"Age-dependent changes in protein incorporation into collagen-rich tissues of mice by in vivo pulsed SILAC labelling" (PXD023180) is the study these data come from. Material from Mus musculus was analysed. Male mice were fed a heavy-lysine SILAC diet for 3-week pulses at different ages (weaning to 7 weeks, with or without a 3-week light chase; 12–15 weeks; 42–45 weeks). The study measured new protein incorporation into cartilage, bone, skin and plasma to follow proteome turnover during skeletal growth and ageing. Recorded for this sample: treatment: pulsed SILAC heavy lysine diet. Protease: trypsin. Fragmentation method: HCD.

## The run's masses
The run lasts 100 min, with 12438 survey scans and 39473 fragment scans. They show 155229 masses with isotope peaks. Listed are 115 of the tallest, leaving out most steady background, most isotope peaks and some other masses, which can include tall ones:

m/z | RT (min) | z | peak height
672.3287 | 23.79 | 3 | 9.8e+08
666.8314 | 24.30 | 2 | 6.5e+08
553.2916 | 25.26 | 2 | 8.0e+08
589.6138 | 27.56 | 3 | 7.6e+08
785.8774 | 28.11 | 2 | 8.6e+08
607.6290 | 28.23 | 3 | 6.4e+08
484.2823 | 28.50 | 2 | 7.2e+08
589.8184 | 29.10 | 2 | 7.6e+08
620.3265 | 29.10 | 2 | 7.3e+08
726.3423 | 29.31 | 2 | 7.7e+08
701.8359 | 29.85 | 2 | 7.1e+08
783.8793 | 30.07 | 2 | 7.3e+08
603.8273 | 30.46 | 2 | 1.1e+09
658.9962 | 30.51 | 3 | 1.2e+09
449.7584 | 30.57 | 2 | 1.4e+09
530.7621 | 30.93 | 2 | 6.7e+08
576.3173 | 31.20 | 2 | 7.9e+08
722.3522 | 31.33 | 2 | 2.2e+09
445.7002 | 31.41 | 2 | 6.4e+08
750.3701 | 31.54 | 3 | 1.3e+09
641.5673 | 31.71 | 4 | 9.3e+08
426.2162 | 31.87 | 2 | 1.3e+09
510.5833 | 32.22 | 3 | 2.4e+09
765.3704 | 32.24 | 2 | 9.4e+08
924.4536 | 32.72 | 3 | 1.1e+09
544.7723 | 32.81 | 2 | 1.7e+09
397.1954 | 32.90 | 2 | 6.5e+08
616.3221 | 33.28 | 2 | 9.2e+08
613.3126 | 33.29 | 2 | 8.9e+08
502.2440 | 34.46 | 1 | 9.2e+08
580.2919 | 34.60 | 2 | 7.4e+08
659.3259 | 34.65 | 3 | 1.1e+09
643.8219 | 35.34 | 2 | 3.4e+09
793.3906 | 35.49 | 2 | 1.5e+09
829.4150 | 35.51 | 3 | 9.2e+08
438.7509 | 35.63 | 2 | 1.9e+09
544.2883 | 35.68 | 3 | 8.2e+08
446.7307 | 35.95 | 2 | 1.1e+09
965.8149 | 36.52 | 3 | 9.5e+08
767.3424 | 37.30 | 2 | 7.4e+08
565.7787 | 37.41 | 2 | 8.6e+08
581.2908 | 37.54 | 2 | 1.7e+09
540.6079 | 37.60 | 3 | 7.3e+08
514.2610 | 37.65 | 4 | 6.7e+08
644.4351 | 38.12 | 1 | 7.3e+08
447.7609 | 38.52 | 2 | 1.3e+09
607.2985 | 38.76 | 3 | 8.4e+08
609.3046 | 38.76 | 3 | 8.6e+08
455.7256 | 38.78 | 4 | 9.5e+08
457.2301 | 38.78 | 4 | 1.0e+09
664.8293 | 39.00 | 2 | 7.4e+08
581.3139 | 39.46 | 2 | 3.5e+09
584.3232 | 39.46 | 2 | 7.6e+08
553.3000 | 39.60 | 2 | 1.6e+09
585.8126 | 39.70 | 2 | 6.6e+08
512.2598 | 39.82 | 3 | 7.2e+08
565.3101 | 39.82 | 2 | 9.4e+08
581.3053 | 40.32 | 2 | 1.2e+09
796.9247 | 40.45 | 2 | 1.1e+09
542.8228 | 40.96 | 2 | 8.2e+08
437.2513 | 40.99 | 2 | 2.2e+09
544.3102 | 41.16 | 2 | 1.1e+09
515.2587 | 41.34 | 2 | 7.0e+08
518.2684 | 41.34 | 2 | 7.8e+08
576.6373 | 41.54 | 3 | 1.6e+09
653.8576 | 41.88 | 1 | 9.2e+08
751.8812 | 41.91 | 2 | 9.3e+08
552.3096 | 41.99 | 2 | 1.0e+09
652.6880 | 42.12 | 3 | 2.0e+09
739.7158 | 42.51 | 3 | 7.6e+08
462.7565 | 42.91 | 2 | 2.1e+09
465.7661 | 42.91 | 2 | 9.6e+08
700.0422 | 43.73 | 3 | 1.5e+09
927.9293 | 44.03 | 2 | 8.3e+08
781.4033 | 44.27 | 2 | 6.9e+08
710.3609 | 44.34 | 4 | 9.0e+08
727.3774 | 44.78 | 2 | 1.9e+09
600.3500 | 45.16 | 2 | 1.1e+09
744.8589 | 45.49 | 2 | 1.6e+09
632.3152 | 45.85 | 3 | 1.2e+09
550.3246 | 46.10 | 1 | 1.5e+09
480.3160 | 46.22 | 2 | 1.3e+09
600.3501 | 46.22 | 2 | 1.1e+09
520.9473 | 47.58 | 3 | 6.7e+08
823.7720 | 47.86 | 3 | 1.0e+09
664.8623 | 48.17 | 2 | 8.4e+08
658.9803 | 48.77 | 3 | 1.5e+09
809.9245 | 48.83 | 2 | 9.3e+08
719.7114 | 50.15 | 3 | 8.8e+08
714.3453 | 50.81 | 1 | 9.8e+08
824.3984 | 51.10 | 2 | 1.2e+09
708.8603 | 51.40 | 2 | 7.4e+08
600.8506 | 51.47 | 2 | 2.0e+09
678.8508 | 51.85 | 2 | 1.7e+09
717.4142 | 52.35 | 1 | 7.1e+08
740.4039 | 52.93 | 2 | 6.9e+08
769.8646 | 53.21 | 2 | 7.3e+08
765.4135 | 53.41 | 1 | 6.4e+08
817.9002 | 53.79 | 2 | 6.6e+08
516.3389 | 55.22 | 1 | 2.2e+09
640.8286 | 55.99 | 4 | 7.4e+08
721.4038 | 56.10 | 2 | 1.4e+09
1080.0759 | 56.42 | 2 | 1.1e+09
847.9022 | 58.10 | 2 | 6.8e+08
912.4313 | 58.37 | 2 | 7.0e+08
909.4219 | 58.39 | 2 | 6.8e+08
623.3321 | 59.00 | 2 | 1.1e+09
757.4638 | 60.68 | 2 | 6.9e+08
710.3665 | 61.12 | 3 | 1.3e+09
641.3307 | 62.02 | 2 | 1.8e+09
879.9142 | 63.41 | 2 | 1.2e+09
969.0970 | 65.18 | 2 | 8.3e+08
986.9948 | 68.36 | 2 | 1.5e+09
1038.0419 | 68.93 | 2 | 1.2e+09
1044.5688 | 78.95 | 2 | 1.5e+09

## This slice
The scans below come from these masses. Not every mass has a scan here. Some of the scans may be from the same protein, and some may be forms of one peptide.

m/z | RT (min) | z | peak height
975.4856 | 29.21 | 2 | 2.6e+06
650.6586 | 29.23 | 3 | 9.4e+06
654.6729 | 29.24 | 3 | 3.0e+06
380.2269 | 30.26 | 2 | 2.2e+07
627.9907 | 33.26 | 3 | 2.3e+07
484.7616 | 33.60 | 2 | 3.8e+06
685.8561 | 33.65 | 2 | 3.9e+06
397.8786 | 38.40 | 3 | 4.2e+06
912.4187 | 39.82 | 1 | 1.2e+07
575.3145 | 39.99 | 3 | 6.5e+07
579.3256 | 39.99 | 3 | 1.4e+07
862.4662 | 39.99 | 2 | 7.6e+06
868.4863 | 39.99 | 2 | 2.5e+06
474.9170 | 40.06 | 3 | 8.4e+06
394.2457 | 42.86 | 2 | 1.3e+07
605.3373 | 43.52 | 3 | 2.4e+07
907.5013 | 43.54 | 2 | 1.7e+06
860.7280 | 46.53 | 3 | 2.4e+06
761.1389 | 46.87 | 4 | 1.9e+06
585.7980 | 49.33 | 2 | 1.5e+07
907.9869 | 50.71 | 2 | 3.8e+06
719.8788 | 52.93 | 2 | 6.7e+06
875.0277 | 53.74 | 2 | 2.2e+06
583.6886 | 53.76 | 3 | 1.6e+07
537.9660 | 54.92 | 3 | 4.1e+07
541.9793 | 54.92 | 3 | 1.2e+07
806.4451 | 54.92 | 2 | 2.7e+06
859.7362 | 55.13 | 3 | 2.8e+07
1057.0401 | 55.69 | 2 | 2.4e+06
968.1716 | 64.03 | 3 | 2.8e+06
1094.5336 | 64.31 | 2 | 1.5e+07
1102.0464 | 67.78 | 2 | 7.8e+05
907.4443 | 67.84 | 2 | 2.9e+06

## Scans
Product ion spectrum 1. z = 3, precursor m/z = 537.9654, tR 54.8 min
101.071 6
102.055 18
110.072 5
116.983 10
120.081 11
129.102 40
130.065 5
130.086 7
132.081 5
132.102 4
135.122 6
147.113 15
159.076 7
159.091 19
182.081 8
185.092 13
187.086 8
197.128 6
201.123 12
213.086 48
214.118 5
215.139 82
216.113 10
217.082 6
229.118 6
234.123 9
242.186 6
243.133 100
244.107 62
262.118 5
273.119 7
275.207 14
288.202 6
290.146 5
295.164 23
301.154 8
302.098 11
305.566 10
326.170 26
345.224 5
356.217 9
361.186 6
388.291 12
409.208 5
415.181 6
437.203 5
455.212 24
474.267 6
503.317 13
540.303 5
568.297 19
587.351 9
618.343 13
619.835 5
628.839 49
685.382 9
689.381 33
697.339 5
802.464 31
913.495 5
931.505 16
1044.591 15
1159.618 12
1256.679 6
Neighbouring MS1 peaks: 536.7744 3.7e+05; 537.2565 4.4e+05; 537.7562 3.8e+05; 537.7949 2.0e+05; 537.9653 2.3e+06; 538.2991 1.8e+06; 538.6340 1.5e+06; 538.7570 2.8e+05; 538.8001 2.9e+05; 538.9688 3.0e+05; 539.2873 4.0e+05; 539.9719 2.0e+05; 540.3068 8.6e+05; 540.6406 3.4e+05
Labelled peaks: E immonium 102.055; y1-H2O 129.102; y1-NH3 130.086; y1 147.113; int PD-CO 185.092; int DL-CO 201.123; int PD 213.086; a2 215.139; int DL 229.118; int LK 242.186; b2 243.133; y2 275.207; int ADD 302.098; int IPD 326.170; b3 356.217; y3 388.291; int LADD 415.181; int EIPD 455.212; y4 503.317; a5 540.303; b5 568.297; y5 618.343; y11-H2O++ 619.835; y11++ 628.839; y12++ 685.382; y6 689.381; y7 802.464; y8-H2O 913.495; y8 931.505; y9 1044.591; y10 1159.618; y11 1256.679
Putative peptide: LEIPDLELADDLKK (very high)
From: Titin (Ttn, A2ASS6)

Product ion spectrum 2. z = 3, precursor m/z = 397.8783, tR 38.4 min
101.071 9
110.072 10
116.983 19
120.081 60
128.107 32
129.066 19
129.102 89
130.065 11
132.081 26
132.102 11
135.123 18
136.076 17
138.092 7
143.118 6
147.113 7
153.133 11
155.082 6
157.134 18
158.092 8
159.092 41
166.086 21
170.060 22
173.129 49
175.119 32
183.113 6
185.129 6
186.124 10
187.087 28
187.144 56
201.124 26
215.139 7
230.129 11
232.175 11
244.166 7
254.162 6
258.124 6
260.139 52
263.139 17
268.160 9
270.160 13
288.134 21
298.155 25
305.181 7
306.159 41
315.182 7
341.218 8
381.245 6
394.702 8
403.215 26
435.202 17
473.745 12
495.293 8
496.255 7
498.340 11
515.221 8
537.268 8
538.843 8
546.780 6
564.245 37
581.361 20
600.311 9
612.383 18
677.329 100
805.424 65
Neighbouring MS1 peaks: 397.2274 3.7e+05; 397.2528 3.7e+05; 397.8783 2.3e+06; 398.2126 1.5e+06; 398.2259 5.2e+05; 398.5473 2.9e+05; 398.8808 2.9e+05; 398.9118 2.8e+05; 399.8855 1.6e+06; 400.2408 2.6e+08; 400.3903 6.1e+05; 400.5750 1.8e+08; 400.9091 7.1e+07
Labelled peaks: y1-NH3 158.092; W immonium 159.092; a2 173.129; y1 175.119; b2-H2O 183.113; b2 201.124; y2 306.159; y6-NH3++ 394.702; y6++ 403.215; y3 435.202; y7++ 496.255; y8++ 546.780; y4 564.245; y5 677.329; y6 805.424
Putative peptide: VTWKLEEMR (very high)
From: Titin (Ttn, A2ASS6)

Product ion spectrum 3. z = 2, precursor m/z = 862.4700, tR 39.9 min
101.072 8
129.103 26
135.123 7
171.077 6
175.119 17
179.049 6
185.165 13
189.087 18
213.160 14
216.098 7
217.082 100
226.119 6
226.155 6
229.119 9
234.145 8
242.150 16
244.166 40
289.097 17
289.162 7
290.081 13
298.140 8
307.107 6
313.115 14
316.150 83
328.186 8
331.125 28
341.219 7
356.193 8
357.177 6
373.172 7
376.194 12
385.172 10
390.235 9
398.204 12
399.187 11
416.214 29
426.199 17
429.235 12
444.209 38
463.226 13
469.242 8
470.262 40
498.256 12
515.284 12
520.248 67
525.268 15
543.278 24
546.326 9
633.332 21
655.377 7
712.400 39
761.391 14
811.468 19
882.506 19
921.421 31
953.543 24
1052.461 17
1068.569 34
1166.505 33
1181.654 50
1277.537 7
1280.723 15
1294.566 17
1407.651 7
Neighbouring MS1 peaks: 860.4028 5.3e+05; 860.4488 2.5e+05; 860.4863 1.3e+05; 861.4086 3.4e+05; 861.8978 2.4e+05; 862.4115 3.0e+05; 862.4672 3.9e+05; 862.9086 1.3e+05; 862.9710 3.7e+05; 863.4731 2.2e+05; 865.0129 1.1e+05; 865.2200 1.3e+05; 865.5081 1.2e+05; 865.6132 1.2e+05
Labelled peaks: a2 101.072; y1-H2O 129.103; b3 216.098; y2-H2O 226.155; int AAV 242.150; y2 244.166; int SDL-H2O 298.140; b4-H2O 313.115; int SDL 316.150; int DLV 328.186; b4 331.125; int DAAV 357.177; int GSDL 373.172; a5 416.214; b5-H2O 426.199; b5 444.209; y4 470.262; a6 515.284; b6-H2O 525.268; b6 543.278; y6 655.377; y7 712.400; y8 811.468; y9 882.506; y10 953.543; y11 1068.569; y12 1181.654; y13 1280.723
Putative peptide: AGSDLVLDAAVGGKPEPK (very high)
From: Titin (Ttn, A2ASS6)

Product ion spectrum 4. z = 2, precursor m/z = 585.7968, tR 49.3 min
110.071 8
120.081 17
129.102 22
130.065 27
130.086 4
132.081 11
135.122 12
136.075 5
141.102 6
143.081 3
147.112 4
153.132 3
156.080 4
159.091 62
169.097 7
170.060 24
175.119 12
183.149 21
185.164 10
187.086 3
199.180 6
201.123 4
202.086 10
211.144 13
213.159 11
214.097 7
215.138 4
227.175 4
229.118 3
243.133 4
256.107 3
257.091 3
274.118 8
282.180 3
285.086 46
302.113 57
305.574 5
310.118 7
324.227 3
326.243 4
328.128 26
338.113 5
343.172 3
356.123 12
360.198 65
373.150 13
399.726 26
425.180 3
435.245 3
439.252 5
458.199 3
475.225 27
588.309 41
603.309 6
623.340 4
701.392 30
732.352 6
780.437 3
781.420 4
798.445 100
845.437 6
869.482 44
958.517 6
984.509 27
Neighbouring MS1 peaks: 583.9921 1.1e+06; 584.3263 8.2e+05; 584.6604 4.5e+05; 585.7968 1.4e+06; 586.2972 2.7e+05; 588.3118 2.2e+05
Labelled peaks: int AP-CO 141.102; W immonium 159.091; int AP 169.097; y1 175.119; int PL-CO 183.149; int LL-CO 199.180; int LD-CO 201.123; int PL 211.144; int LL 227.175; int LD 229.118; a2 274.118; int APL 282.180; b2 302.113; int PLL 324.227; y4-NH3 343.172; y4 360.198; b3 373.150; y8++ 399.726; y9++ 435.245; int PLLD 439.252; y5-NH3 458.199; y5 475.225; y6 588.309; y7 701.392; y8-H2O 780.437; y8-NH3 781.420; y8 798.445; y9 869.482; y10 984.509
Putative peptide: WDAPLLDGGAR (very high)
From: Titin (Ttn, A2ASS6)

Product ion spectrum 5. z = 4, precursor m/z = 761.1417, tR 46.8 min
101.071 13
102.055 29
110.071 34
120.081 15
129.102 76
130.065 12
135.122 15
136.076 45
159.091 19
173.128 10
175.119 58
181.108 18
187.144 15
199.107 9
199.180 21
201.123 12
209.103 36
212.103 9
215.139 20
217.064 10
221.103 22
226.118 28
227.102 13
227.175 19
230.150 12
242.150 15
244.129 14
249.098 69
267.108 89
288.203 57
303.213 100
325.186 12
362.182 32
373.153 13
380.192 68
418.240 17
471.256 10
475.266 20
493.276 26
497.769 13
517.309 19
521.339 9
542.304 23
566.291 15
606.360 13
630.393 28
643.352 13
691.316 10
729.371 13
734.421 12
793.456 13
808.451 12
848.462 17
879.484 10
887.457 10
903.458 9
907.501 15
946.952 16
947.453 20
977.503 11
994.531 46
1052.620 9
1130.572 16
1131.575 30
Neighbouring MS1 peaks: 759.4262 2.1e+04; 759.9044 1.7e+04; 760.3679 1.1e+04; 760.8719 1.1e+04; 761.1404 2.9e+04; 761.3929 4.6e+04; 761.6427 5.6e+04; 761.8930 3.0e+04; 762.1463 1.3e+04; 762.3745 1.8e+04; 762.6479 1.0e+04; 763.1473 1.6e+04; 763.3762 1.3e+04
Labelled peaks: Q immonium 101.071; a1 102.055; H immonium 110.071; Y immonium 136.076; W immonium 159.091; int IS-CO 173.128; y1 175.119; int PE-CO 199.107; int II-CO 199.180; int IS 201.123; int PE 227.102; int II 227.175; int TK 230.150; int IQ 242.150; int DK 244.129; b2-H2O 249.098; b2 267.108; y2 303.213; b3-H2O 362.182; b3 380.192; y3 418.240; b4-H2O 475.266; b4 493.276; y8++ 497.769; y4 517.309; b5 606.360; y5 630.393; b6 734.421; y6 793.456; y7 907.501; y17++ 946.952; y17++ iso1 947.453; y8-NH3 977.503; y8 994.531
Putative peptide: EHIIIQWTKPESDGGNEISNYLVDKR (very high)
From: Titin (Ttn, A2ASS6)

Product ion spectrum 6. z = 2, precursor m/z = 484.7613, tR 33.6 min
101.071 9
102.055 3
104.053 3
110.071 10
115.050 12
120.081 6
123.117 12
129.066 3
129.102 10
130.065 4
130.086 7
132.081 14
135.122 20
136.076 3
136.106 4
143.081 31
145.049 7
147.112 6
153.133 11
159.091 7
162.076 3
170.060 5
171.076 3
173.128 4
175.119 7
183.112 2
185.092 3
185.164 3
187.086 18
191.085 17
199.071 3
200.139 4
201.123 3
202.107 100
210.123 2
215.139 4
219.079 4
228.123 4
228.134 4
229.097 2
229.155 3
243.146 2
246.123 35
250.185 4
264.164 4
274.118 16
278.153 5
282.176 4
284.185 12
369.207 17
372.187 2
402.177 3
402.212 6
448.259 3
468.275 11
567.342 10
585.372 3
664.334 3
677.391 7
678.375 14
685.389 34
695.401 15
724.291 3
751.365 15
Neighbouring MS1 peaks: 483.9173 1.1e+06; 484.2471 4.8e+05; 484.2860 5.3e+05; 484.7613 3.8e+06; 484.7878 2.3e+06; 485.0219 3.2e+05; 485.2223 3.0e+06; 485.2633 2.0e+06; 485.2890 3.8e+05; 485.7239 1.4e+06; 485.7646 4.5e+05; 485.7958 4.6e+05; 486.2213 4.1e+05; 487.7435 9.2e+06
Labelled peaks: Q immonium 101.071; E immonium 102.055; y1-H2O 135.122; y1-NH3 136.106; y1 153.133; W immonium 159.091; a2 246.123; y2-H2O 264.164; b2 274.118; y2 282.176; y3 369.207; b3 402.177; y4 468.275; y5 567.342; y6-H2O 677.391; y6-NH3 678.375; y6 695.401
Putative peptide: SWQVVSEK(+6.02) (very high)
From: Titin (Ttn, A2ASS6)

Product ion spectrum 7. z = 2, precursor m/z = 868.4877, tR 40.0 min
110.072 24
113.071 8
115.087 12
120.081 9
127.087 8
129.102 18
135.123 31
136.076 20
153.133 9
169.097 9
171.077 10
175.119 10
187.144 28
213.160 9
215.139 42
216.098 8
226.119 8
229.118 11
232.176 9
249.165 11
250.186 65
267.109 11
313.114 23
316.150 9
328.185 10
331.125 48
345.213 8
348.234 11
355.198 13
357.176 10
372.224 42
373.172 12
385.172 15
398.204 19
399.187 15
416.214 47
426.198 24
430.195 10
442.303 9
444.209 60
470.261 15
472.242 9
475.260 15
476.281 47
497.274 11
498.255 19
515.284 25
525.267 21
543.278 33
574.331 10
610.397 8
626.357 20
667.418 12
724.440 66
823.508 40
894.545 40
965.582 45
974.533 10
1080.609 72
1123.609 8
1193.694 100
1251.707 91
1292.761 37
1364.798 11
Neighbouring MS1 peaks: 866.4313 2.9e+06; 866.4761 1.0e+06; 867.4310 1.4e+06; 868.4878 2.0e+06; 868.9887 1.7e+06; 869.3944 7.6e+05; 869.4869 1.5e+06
Compared with scan 3, this peptide measures about 12.04 Da heavier. Shared peaks include that scan's b3, b4, b5 and b6. Moved by the same mass: that scan's y6 to 667.418, y7 to 724.440, y8 to 823.508, y9 to 894.545, y10 to 965.582.
Labelled peaks: y1-H2O 135.123; y1 153.133; int LV 213.160; b3 216.098; int DL 229.118; y2-H2O 232.176; int GGK(+6.02) 249.165; y2 250.186; b4-H2O 313.114; int SDL 316.150; int DLV 328.185; b4 331.125; int VGGK(+6.02) 348.234; int DAAV 357.176; int GSDL 373.172; a5 416.214; b5-H2O 426.198; b5 444.209; y4 476.281; a6 515.284; b6-H2O 525.267; b6 543.278; y5 610.397; y6 667.418; y7 724.440; y8 823.508; y9 894.545; y10 965.582; y11 1080.609; y12 1193.694; y13 1292.761
Putative peptide: AGSDLVLDAAVGGK(+6.02)PEPK(+6.02) (very high)
From: Titin (Ttn, A2ASS6)

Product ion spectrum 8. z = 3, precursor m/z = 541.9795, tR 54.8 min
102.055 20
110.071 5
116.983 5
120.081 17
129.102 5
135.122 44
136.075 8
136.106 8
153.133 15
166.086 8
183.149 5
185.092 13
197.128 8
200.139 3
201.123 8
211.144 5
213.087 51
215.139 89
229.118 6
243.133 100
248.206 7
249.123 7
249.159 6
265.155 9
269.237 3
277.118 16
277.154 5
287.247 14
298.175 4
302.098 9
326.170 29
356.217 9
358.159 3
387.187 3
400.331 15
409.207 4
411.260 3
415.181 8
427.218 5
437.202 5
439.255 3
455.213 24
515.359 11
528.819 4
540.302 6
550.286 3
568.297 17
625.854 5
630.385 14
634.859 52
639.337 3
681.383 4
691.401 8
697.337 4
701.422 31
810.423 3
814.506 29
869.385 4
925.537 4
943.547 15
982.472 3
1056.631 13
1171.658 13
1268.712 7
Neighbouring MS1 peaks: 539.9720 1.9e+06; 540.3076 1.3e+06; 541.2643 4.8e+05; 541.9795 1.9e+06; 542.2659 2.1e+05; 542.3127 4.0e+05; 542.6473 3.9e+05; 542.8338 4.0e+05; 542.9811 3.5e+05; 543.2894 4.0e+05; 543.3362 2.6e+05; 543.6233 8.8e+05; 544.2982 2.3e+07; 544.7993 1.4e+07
Relative to scan 1, this peptide measures about 12.04 Da heavier. The peaks in common include scan 1's b2, b3 and b5. Moved by the same mass: scan 1's y2 to 287.247, y3 to 400.331, y4 to 515.359, y5 to 630.385, y6 to 701.422.
Labelled peaks: E immonium 102.055; y1-H2O 135.122; y1-NH3 136.106; y1 153.133; int IP-CO 183.149; int PD-CO 185.092; int DL-CO 201.123; int IP 211.144; int PD 213.087; a2 215.139; int DL 229.118; b2 243.133; int LK(+6.02) 248.206; y2-H2O 269.237; y2 287.247; int ADD 302.098; int IPD 326.170; b3 356.217; int DLE 358.159; y3 400.331; int LADD 415.181; int IPDL 439.255; int EIPD 455.213; y4 515.359; y9++ 528.819; a5 540.302; b5-H2O 550.286; b5 568.297; y11-H2O++ 625.854; y5 630.385; y11++ 634.859; int PDLELA 639.337; b6 681.383; y12++ 691.401; y6 701.422; b7 810.423; y7 814.506; y8-H2O 925.537; y8 943.547; y9 1056.631; y10 1171.658; y11 1268.712
Putative peptide: LEIPDLELADDLK(+6.02)K(+6.02) (very high)
From: Titin (Ttn, A2ASS6)

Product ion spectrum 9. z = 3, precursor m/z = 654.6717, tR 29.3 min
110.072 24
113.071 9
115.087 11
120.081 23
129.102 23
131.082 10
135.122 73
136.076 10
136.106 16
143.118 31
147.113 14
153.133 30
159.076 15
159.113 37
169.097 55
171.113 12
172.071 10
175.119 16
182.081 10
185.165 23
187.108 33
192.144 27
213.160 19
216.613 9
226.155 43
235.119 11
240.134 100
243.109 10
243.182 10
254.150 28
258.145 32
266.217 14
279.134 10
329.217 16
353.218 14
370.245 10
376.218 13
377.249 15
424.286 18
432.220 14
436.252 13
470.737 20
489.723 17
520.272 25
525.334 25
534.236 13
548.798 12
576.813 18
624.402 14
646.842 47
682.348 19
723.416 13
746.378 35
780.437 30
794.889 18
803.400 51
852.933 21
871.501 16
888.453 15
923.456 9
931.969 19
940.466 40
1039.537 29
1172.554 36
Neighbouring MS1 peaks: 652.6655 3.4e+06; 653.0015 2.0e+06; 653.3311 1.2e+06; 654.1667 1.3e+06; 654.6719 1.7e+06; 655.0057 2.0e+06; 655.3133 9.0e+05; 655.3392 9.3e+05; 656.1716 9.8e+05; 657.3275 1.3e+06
Labelled peaks: int SA-CO 131.082; y1-H2O 135.122; y1-NH3 136.106; int AV-CO 143.118; y1 153.133; int SA 159.076; a2 159.113; b2-H2O 169.097; int AV 171.113; int NG 172.071; b2 187.108; int GK(+6.02) 192.144; b3-H2O 240.134; int NGA 243.109; b3 258.145; y2 266.217; y4 424.286; y5 525.334; y6 624.402; y13++ 682.348; y15++ 746.378; y16-NH3++ 794.889; y16++ 803.400; y17++ 852.933; y18++ 888.453; y19-NH3++ 923.456; y19++ 931.969; y11 1172.554
Putative peptide: VSAVNGAGK(+6.02)GDSC(+57.02)EVTGTIK(+6.02) (very high)
From: Titin (Ttn, A2ASS6)

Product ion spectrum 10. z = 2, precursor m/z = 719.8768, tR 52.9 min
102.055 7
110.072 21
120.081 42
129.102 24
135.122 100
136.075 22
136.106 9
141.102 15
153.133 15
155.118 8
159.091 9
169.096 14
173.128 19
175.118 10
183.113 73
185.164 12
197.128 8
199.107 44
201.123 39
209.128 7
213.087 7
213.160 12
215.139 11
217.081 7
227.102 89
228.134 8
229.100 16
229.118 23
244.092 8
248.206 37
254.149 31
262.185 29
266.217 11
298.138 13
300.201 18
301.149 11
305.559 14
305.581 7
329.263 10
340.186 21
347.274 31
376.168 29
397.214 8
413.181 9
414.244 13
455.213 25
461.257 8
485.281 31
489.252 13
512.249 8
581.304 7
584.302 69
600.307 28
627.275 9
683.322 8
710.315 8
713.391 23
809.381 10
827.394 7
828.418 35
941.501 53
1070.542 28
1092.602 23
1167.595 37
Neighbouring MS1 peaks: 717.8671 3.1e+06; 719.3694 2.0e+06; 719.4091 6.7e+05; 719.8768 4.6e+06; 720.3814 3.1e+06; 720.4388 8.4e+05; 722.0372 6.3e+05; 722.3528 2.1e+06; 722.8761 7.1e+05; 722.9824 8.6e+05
Labelled peaks: E immonium 102.055; F immonium 120.081; y1-H2O 135.122; y1-NH3 136.106; int AP-CO 141.102; y1 153.133; int AP 169.096; a2 173.128; b2-H2O 183.113; int PE-CO 199.107; b2 201.123; int PE 227.102; int LD 229.118; b3-H2O 254.149; int APE 298.138; y2 300.201; int PEL 340.186; y3-NH3 397.214; y3 414.244; int PELD 455.213; y4 485.281; y10++ 584.302; y5 600.307; int PELDID 683.322; y6 713.391; y7 828.418; y8 941.501; y9 1070.542; y10 1167.595
Putative peptide: LSAPELDIDANFK(+6.02) (very high)
From: Titin (Ttn, A2ASS6)

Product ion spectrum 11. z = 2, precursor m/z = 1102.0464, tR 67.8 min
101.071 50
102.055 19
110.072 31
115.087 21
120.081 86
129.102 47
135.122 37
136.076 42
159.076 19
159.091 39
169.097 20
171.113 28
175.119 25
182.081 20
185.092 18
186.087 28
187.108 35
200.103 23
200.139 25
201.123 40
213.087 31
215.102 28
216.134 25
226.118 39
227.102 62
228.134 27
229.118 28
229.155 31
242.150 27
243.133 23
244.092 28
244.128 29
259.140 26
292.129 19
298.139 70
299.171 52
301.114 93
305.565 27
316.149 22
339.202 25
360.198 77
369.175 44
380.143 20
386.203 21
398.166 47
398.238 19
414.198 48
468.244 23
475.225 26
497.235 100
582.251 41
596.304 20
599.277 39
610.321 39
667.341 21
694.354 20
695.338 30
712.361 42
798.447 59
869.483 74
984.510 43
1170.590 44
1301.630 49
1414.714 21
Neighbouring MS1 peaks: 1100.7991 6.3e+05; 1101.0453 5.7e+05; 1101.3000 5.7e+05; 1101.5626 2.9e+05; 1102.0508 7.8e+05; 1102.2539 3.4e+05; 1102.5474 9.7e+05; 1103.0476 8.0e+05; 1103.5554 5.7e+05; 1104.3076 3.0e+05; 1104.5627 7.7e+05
Labelled peaks: W immonium 159.091; y1 175.119; int GGA 186.087; a2 187.108; b2 215.102; b3-H2O 298.139; int DGGA 301.114; b3 316.149; y4 360.198; y5 475.225; b6-NH3 599.277; y8 798.447; y9 869.483; y10 984.510; y11 1170.590; y12 1301.630; y13 1414.714
Putative peptide: DVTRGSATLMWDAPLLDGGAR at M+1 (high)
From: Titin (Ttn, A2ASS6)

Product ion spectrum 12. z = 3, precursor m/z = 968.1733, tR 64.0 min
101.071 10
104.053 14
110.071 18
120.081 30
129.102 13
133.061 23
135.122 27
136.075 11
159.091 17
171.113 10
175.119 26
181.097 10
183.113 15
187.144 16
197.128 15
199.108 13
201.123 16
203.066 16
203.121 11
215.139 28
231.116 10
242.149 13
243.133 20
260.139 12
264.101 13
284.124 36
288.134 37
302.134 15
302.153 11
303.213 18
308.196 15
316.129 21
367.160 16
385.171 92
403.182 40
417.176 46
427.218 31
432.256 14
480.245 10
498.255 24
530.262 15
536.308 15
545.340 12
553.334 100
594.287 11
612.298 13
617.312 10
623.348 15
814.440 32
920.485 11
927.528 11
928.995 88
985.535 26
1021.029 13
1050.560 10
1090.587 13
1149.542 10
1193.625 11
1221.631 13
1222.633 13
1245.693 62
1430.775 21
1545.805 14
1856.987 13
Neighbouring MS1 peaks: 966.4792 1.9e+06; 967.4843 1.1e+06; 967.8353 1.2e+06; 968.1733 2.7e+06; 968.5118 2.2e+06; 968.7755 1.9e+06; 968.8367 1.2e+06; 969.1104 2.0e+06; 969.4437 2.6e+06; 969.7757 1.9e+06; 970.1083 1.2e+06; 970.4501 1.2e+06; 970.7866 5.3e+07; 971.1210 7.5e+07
Labelled peaks: Y immonium 136.075; W immonium 159.091; int PT-CO 171.113; y1 175.119; int PT-H2O 181.097; int VT-H2O 183.113; int TI-CO 187.144; int PV 197.128; int PT 199.108; int VT 201.123; b2 203.066; int TI 215.139; int EI 243.133; int TW-CO 260.139; b3-H2O 284.124; int TW 288.134; b3 302.134; y2 303.213; int WE 316.129; b4-H2O 385.171; b4 403.182; int TWE 417.176; int PTID 427.218; y3 432.256; b5-H2O 498.255; int ITWE 530.262; y4 545.340; b6 617.312; y10++ 623.348; y17-NH3++ 920.485; y17++ 928.995; y18++ 985.535; y21++ 1193.625; y10 1245.693; y13 1430.775; y14 1545.805; y17 1856.987
Putative peptide: DSVTITWEIPTIDGGAPVNNYIIEKR at M+1 (very high)
From: Titin (Ttn, A2ASS6)

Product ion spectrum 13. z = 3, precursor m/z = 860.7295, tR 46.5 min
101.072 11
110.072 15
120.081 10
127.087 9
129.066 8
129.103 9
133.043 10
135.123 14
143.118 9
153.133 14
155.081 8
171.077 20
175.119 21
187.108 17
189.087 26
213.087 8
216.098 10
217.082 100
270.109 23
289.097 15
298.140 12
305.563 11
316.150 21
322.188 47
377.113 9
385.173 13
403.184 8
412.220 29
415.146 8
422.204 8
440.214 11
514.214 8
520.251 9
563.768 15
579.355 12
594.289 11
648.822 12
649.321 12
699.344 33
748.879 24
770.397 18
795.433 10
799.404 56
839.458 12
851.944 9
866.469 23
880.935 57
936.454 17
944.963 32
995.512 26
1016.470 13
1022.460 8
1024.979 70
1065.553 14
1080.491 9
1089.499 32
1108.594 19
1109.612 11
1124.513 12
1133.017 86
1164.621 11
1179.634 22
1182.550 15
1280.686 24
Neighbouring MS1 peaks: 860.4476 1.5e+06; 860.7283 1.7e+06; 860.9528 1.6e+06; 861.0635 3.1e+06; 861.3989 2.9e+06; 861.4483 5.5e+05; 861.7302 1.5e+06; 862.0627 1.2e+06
Labelled peaks: Q immonium 101.072; F immonium 120.081; int PG-CO 127.087; C(cam) immonium 133.043; int PG 155.081; y1 175.119; int VS 187.108; a2 189.087; b2 217.082; int PGD 270.109; int C(+57.02)Q 289.097; b3-H2O 298.140; b3 316.150; y2 322.188; int SEC(+57.02) 377.113; b4-H2O 385.173; b4 403.184; b5-H2O 514.214; y8++ 520.251; y9++ 563.768; y11++ 648.822; y11++ iso1 649.321; y12++ 699.344; y13++ 748.879; y5 770.397; y14++ 799.404; y15++ 880.935; y16-NH3++ 936.454; y16++ 944.963; y17-NH3++ 1016.470; y17++ 1024.979; y18-H2O++ 1080.491; y18++ 1089.499; y19-NH3++ 1124.513; y19++ 1133.017; y20++ 1182.550
Putative peptide: TDVSEC(+57.02)QYTVTGLSPGDRYEFR (very high)
From: Titin (Ttn, A2ASS6)

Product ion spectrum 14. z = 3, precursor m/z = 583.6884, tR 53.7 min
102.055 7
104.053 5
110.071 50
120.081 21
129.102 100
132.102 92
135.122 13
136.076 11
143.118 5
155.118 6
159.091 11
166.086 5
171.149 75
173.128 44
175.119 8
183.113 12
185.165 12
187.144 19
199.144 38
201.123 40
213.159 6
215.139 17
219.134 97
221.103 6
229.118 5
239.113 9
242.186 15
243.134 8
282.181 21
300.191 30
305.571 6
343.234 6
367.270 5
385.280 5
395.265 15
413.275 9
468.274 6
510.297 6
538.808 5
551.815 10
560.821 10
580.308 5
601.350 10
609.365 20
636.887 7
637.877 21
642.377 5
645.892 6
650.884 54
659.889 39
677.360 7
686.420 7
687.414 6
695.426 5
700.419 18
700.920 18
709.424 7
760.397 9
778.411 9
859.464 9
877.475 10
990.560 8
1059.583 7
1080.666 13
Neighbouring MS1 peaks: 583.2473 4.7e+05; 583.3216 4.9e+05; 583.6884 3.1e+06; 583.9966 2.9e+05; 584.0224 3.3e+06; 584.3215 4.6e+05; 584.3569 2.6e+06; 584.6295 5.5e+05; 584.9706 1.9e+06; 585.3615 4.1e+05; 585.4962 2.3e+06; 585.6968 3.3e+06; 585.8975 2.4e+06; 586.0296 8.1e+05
Labelled peaks: E immonium 102.055; H immonium 110.071; y1 132.102; a2 171.149; int VL-CO 185.165; int TL-CO 187.144; b2 199.144; y2-H2O 201.123; int VL 213.159; int TL 215.139; y2 219.134; int HT-H2O 221.103; int HT 239.113; int LK 242.186; int LE 243.134; b3-H2O 282.181; b3 300.191; int TLK 343.234; a4 385.280; b4-H2O 395.265; b4 413.275; b11++ 609.365; b12-H2O++ 650.884; b12++ 659.889; int PTVLEH 677.360; b13-H2O++ 700.419; b13-H2O++ iso1 700.920; b13++ 709.424; b10 1080.666
Putative peptide: VVTLKPTVLEHTVISL (very high)
From: Titin (Ttn, A2ASS6)

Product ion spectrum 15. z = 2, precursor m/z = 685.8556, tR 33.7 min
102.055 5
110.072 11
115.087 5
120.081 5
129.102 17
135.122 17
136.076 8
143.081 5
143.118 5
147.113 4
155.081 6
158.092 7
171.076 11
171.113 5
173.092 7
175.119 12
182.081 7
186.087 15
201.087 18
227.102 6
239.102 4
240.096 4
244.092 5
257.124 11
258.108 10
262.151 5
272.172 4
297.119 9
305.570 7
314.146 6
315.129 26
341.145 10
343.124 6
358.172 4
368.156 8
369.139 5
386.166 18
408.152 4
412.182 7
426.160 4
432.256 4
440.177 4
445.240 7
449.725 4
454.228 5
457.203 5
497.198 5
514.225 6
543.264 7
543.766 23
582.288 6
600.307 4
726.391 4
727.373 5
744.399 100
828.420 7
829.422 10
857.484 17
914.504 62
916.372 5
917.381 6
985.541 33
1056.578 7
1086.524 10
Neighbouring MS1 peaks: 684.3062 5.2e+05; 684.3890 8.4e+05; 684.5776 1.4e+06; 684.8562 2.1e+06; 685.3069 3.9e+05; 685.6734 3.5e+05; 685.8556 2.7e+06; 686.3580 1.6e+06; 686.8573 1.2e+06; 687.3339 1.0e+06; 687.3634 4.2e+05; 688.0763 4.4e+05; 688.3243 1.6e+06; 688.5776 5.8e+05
Labelled peaks: E immonium 102.055; int AA-CO 115.087; int AA 143.081; int GI-CO 143.118; int GP 155.081; y1-NH3 158.092; int GI 171.113; a2 173.092; y1 175.119; int NA 186.087; b2 201.087; int EN 244.092; int NAA 257.124; y2 262.151; b3-H2O 297.119; int NAAG 314.146; b3 315.129; a4 358.172; b4-H2O 368.156; b4-NH3 369.139; b4 386.166; y4 432.256; b5-NH3 440.177; b5 457.203; b6-NH3 497.198; b6 514.225; y8-H2O 726.391; y8-NH3 727.373; y8 744.399; y9 857.484; y10 914.504; y11 985.541; y12 1056.578
Putative peptide: AENAAGIGPASGISR (very high)
From: Titin (Ttn, A2ASS6)

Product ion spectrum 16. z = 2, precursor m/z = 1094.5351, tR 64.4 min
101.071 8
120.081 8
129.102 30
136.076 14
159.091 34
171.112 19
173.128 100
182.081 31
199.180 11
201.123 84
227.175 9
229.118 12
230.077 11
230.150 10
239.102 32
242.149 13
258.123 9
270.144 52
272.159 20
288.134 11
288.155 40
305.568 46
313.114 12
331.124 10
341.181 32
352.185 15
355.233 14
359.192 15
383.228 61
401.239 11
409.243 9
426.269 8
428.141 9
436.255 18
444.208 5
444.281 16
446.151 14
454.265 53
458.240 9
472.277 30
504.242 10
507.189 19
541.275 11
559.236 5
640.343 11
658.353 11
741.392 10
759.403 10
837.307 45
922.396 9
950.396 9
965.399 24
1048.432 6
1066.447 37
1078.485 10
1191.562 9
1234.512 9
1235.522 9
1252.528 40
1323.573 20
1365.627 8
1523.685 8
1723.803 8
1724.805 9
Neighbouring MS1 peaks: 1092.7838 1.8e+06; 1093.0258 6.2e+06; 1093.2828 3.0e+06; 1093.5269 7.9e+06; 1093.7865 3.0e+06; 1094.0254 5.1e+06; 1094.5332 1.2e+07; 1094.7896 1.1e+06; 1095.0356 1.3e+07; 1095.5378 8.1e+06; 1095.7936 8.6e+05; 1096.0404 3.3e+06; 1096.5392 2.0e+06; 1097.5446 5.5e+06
Labelled peaks: Y immonium 136.076; W immonium 159.091; int IG 171.112; a2 173.128; y1 182.081; int II-CO 199.180; b2 201.123; int II 227.175; int DI 229.118; int DGG 230.077; int TK 230.150; y2 239.102; int AW 258.123; b3-H2O 270.144; int SLA 272.159; int WT 288.134; b3 288.155; int DGGT 331.124; y3 352.185; b4-H2O 383.228; b4 401.239; a5 444.281; b5-H2O 454.265; int SLAW 458.240; b5 472.277; int PMYD 507.189; b6-H2O 640.343; b6 658.353; b7-H2O 741.392; b7 759.403; b16 1723.803; b16 iso1 1724.805
Putative peptide: SISLAWTKPMYDGGTDIIGY (very high)
From: Titin (Ttn, A2ASS6)

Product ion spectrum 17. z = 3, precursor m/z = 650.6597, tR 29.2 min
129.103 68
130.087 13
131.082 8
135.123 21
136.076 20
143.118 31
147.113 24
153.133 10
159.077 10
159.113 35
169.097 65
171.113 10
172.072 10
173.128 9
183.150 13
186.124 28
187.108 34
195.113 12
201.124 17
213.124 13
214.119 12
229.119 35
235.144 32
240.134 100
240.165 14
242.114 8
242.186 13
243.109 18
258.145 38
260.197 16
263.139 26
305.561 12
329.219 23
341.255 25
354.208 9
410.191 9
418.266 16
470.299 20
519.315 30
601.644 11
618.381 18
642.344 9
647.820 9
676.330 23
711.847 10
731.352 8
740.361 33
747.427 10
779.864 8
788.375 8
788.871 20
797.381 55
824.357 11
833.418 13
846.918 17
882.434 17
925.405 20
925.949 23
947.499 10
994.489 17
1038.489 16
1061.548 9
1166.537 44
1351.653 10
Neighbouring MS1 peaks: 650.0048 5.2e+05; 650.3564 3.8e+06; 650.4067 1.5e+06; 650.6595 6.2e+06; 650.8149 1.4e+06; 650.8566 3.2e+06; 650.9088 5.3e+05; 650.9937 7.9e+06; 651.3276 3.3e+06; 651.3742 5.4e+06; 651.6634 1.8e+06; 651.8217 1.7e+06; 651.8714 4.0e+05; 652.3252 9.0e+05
Relative to scan 9, this peptide measures about 12.04 Da lighter. Shared peaks include scan 9's b2 and b3. Shifted by that mass, divided by the ion's charge: that scan's y13++ to 676.330, y15++ to 740.361, y16++ to 797.381, y17++ to 846.918, y18++ to 882.434.
Labelled peaks: y1-H2O 129.103; y1-NH3 130.087; int SA-CO 131.082; int AV-CO 143.118; y1 147.113; int SA 159.077; a2 159.113; b2-H2O 169.097; int AV 171.113; int NG 172.072; int GK 186.124; b2 187.108; y4-NH3++ 201.124; int VN 214.119; int EV 229.119; b3-H2O 240.134; y2-H2O 242.186; int NGA 243.109; b3 258.145; y2 260.197; y4 418.266; y5 519.315; y6 618.381; y12++ 647.820; y13++ 676.330; y14++ 711.847; y15-H2O++ 731.352; y15++ 740.361; y7 747.427; y16-H2O++ 788.375; y16-NH3++ 788.871; y16++ 797.381; y17++ 846.918; y18++ 882.434; y19++ 925.949; y9 994.489; y11 1166.537; y13 1351.653
Putative peptide: VSAVNGAGKGDSC(+57.02)EVTGTIK (very high)
From: Titin (Ttn, A2ASS6)

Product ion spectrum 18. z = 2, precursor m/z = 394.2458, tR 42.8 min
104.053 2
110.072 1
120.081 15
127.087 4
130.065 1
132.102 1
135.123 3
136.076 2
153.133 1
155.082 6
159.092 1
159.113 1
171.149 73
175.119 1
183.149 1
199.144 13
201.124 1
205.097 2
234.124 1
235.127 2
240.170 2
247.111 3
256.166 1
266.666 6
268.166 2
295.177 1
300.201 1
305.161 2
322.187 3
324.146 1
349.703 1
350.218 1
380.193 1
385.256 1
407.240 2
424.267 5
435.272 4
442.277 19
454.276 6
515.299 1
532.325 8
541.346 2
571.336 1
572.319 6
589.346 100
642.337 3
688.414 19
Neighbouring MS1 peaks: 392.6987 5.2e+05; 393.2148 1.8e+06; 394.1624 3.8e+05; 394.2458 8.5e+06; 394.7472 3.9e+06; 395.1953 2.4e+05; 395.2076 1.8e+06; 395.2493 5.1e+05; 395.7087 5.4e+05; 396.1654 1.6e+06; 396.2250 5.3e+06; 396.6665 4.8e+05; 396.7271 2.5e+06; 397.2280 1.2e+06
Labelled peaks: F immonium 120.081; int GP-CO 127.087; int GP 155.082; a2 171.149; b2 199.144; b3 256.166; y4++ 266.666; int GPI 268.166; y5++ 295.177; y2-NH3 305.161; y2 322.187; int GPIR 424.267; y3 435.272; y4-NH3 515.299; y4 532.325; y5-NH3 572.319; y5 589.346; y6 688.414
Putative peptide: VVGPIRF (very high)
From: Titin (Ttn, A2ASS6)

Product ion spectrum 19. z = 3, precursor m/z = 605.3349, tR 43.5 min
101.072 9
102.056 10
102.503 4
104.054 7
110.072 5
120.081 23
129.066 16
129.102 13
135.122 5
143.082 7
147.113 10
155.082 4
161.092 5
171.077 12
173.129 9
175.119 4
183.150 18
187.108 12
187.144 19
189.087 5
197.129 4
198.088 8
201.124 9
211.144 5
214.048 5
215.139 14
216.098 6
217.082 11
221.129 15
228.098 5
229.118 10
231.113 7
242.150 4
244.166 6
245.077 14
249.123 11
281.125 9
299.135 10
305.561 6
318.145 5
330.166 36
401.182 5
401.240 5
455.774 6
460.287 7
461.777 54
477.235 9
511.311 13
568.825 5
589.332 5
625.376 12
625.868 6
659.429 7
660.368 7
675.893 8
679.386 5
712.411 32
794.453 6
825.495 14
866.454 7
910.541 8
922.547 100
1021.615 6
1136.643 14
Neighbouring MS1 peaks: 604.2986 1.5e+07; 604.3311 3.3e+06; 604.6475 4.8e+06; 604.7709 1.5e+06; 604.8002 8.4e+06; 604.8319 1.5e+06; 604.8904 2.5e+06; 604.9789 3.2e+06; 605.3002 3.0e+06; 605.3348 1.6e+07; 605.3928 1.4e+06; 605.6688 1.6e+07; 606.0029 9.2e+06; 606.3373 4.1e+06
Labelled peaks: a2 101.072; F immonium 120.081; b2 129.066; y1-H2O 129.102; y1 147.113; int ST-CO 161.092; int ST-H2O 171.077; int IS-CO 173.129; int PI-CO 183.150; int TI-CO 187.144; int ST 189.087; int VP 197.129; b3-H2O 198.088; int IS 201.124; int PI 211.144; int TI 215.139; b3 216.098; int TF-CO 221.129; int ID 229.118; int TF-H2O 231.113; y2 244.166; int TF 249.123; b4-H2O 299.135; int TID 330.166; y9++ 461.777; int FTID 477.235; y10++ 511.311; y11++ 568.825; y6 625.376; y13++ 675.893; y7 712.411; y8 825.495; y9 922.547; y10 1021.615; y11 1136.643
Putative peptide: AGSTFTIDVPISGRPAPK (very high)
From: Titin (Ttn, A2ASS6)

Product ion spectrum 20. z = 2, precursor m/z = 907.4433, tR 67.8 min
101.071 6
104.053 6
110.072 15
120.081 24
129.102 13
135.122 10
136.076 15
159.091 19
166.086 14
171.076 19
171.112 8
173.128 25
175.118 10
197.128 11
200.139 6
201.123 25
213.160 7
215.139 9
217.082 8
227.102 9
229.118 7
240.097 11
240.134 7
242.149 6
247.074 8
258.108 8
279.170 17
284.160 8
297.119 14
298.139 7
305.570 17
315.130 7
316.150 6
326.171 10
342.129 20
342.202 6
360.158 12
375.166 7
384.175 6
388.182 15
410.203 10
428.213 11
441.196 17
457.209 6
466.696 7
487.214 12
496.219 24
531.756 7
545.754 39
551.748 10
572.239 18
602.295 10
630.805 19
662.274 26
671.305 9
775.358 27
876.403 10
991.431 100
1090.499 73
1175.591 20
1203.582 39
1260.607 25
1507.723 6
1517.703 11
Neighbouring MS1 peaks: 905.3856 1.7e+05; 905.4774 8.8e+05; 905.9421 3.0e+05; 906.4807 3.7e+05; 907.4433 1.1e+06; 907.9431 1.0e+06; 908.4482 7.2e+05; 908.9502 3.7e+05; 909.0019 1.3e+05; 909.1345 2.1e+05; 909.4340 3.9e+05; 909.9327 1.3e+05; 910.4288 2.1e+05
Labelled peaks: M immonium 104.053; F immonium 120.081; y1 166.086; int LG 171.112; int SL-CO 173.128; int IT-H2O 197.128; int SL 201.123; int VL 213.160; int IT 215.139; int TD 217.082; y2 279.170; int TDV-H2O 298.139; int TDV 316.150; b8-H2O++ 487.214; b8++ 496.219; b9++ 545.754; b10++ 602.295; b11++ 630.805; b5 662.274; b6 775.358; b7 876.403; b8 991.431; b9 1090.499; a10 1175.591; b10 1203.582; b11 1260.607; b14-H2O 1517.703
Putative peptide: RMNMEITDVLGSTSLF (very high)
From: Titin (Ttn, A2ASS6)

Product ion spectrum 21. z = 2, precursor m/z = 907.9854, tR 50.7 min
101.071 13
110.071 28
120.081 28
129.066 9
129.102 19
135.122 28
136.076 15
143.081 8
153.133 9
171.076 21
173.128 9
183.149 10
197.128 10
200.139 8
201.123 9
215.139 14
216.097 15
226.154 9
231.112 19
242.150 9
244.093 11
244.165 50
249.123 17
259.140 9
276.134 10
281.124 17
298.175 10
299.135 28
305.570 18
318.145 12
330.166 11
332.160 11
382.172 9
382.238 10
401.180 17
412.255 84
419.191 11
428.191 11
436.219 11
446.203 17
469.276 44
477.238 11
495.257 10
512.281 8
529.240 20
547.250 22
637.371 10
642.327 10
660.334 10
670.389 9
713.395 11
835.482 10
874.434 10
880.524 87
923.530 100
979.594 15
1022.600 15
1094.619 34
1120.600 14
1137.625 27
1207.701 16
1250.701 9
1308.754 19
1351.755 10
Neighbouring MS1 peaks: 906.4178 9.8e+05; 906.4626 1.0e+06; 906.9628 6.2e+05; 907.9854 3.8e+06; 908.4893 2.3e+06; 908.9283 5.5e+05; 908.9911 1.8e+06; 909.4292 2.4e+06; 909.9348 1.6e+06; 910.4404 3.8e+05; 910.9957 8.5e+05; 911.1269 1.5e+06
Relative to scan 19, this peptide measures about 0.97 Da heavier. The peaks in common include scan 19's b2, b3 and y2. Moved by the same mass: scan 19's y7 to 713.395, y9 to 923.530, y10 to 1022.600, y11 to 1137.625.
Labelled peaks: a2 101.071; F immonium 120.081; b2 129.066; y1-H2O 129.102; int IS-CO 173.128; int VP 197.128; int IS 201.123; int TI 215.139; b3 216.097; y2-H2O 226.154; int TF-H2O 231.112; y2 244.165; int TF 249.123; y3-NH3 298.175; b4-H2O 299.135; int TID 330.166; y4 412.255; b5-H2O 446.203; int PISGR(+0.98) 512.281; b6-H2O 547.250; b7-H2O 660.334; y7 713.395; b9-H2O 874.434; y9 923.530; y10 1022.600; y11-NH3 1120.600; y11 1137.625; y12 1250.701; y13 1351.755
Putative peptide: AGSTFTIDVPISGR(+0.98)PAPK (high)
From: Titin (Ttn, A2ASS6)

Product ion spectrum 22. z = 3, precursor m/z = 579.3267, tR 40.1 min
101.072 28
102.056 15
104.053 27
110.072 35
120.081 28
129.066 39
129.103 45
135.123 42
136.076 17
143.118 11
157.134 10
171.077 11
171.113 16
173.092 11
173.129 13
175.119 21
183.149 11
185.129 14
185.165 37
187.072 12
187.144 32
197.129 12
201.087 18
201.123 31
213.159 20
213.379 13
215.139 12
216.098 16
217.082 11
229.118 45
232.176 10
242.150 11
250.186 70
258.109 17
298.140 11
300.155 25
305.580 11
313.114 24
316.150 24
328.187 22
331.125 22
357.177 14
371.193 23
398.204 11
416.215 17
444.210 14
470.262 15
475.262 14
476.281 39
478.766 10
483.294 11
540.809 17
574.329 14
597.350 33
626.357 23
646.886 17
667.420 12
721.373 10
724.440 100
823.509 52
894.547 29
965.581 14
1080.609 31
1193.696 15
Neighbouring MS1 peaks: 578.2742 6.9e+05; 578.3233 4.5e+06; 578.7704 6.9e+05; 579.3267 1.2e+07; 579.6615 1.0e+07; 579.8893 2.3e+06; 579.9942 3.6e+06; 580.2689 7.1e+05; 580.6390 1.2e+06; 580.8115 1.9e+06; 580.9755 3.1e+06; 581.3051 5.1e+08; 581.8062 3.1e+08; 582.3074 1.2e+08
Same neutral mass as scan 7, in a different charge state and at about the same time. Shared peaks include that scan's y4, y6, y7, y8, y9, y10, y11 and y12.
Labelled peaks: a2 101.072; E immonium 102.056; b2 129.066; y1-H2O 135.123; int AV-CO 143.118; int AV 171.113; int LV-CO 185.165; int DA 187.072; int DL-CO 201.123; int LV 213.159; b3 216.098; int DL 229.118; y2-H2O 232.176; int AAV 242.150; y2 250.186; int DAA 258.109; int SDL-H2O 298.140; int LDA 300.155; b4-H2O 313.114; int SDL 316.150; int DLV 328.187; b4 331.125; int DAAV 357.177; int LDAA 371.193; a5 416.215; b5 444.210; y4 476.281; y10++ 483.294; y11++ 540.809; y12++ 597.350; y13++ 646.886; y6 667.420; y7 724.440; y8 823.509; y9 894.547; y10 965.581; y11 1080.609; y12 1193.696
Putative peptide: AGSDLVLDAAVGGK(+6.02)PEPK(+6.02) (very high)
From: Titin (Ttn, A2ASS6)

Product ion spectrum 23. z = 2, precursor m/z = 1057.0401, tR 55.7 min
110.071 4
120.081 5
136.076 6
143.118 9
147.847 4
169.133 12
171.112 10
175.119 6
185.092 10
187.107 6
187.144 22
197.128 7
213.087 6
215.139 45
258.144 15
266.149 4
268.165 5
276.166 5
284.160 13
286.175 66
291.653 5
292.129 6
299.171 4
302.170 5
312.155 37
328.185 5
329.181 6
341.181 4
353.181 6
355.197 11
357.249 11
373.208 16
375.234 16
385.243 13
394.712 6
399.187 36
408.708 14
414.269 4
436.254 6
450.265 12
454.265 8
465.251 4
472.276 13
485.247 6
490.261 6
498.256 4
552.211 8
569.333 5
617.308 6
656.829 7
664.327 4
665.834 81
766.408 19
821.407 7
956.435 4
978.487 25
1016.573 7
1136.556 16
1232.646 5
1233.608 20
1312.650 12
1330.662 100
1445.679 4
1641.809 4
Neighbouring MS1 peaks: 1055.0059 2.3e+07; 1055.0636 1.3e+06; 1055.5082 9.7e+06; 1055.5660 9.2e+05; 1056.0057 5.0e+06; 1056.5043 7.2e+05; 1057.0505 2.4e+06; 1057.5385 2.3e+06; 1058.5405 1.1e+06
Labelled peaks: Y immonium 136.076; int AV-CO 143.118; int AV 171.112; y1 175.119; int SP 185.092; int VS 187.107; a2 187.144; b2-H2O 197.128; int DP 213.087; b2 215.139; int AVS 258.144; int VSP-H2O 266.149; b3-H2O 268.165; y2 276.166; int VSP 284.160; b3 286.175; int PVD 312.155; int IDV 328.185; int PPGT 353.181; int AVSP 355.197; a4 357.249; y3 375.234; b4 385.243; int SPVD 399.187; b5-H2O 454.265; b5 472.276; y4 490.261; b6 569.333; y11++ 617.308; y12-H2O++ 656.829; y12++ 665.834; y6 766.408; y15++ 821.407; y8 978.487; y10 1136.556; b13 1232.646; y11 1233.608; y12-H2O 1312.650; y12 1330.662; y13 1445.679; y15 1641.809
Putative peptide: TLAVSPVDPPGTPDYIDVTR (very high)
From: Titin (Ttn, A2ASS6)

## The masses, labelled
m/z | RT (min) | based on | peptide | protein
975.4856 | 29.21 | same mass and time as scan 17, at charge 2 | VSAVNGAGKGDSC(+57.02)EVTGTIK | Ttn
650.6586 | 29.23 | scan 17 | VSAVNGAGKGDSC(+57.02)EVTGTIK | Ttn
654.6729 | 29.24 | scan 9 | VSAVNGAGK(+6.02)GDSC(+57.02)EVTGTIK(+6.02) | Ttn
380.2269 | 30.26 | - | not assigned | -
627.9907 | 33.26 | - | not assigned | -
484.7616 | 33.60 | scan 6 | SWQVVSEK(+6.02) | Ttn
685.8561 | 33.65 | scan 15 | AENAAGIGPASGISR | Ttn
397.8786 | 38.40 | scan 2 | VTWKLEEMR | Ttn
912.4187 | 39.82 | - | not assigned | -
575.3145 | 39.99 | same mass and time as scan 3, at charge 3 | AGSDLVLDAAVGGKPEPK | Ttn
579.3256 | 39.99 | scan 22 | AGSDLVLDAAVGGK(+6.02)PEPK(+6.02) | Ttn
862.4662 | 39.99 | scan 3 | AGSDLVLDAAVGGKPEPK | Ttn
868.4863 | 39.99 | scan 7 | AGSDLVLDAAVGGK(+6.02)PEPK(+6.02) | Ttn
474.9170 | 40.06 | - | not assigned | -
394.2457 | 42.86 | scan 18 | VVGPIRF | Ttn
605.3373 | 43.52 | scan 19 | AGSTFTIDVPISGRPAPK | Ttn
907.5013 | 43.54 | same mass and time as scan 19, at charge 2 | AGSTFTIDVPISGRPAPK | Ttn
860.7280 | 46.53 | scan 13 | TDVSEC(+57.02)QYTVTGLSPGDRYEFR | Ttn
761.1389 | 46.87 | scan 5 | EHIIIQWTKPESDGGNEISNYLVDKR | Ttn
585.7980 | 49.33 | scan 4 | WDAPLLDGGAR | Ttn
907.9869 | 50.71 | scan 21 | AGSTFTIDVPISGR(+0.98)PAPK | Ttn
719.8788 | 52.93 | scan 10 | LSAPELDIDANFK(+6.02) | Ttn
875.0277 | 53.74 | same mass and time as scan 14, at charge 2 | VVTLKPTVLEHTVISL | Ttn
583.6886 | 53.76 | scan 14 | VVTLKPTVLEHTVISL | Ttn
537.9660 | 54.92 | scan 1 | LEIPDLELADDLKK | Ttn
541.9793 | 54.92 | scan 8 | LEIPDLELADDLK(+6.02)K(+6.02) | Ttn
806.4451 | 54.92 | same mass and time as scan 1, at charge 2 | LEIPDLELADDLKK | Ttn
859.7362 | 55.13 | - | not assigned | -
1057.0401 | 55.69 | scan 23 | TLAVSPVDPPGTPDYIDVTR | Ttn
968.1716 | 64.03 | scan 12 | DSVTITWEIPTIDGGAPVNNYIIEKR at M+1 | Ttn
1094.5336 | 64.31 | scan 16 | SISLAWTKPMYDGGTDIIGY | Ttn
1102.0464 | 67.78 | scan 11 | DVTRGSATLMWDAPLLDGGAR at M+1 | Ttn
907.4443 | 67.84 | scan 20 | RMNMEITDVLGSTSLF | Ttn

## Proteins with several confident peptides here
- Scans 1, 2, 3, 4, 5, 6, 7, 8, 9, 10, 11, 12, 13, 14, 15, 16, 17, 18, 19, 20, 21, 22 and 23: 18 peptides of Titin (Ttn, A2ASS6). These scans cover residues 29638-29657, 29695-29716, 29791-29806, 29844-29850, 30018-30032, 30117-30136, 30141-30153, 30248-30268, 30283-30290, 30450-30476, 30850-30867, 31043-31068, 31146-31165, 31230-31243, 31341-31366 and 31473-31488 of its 35213 residues.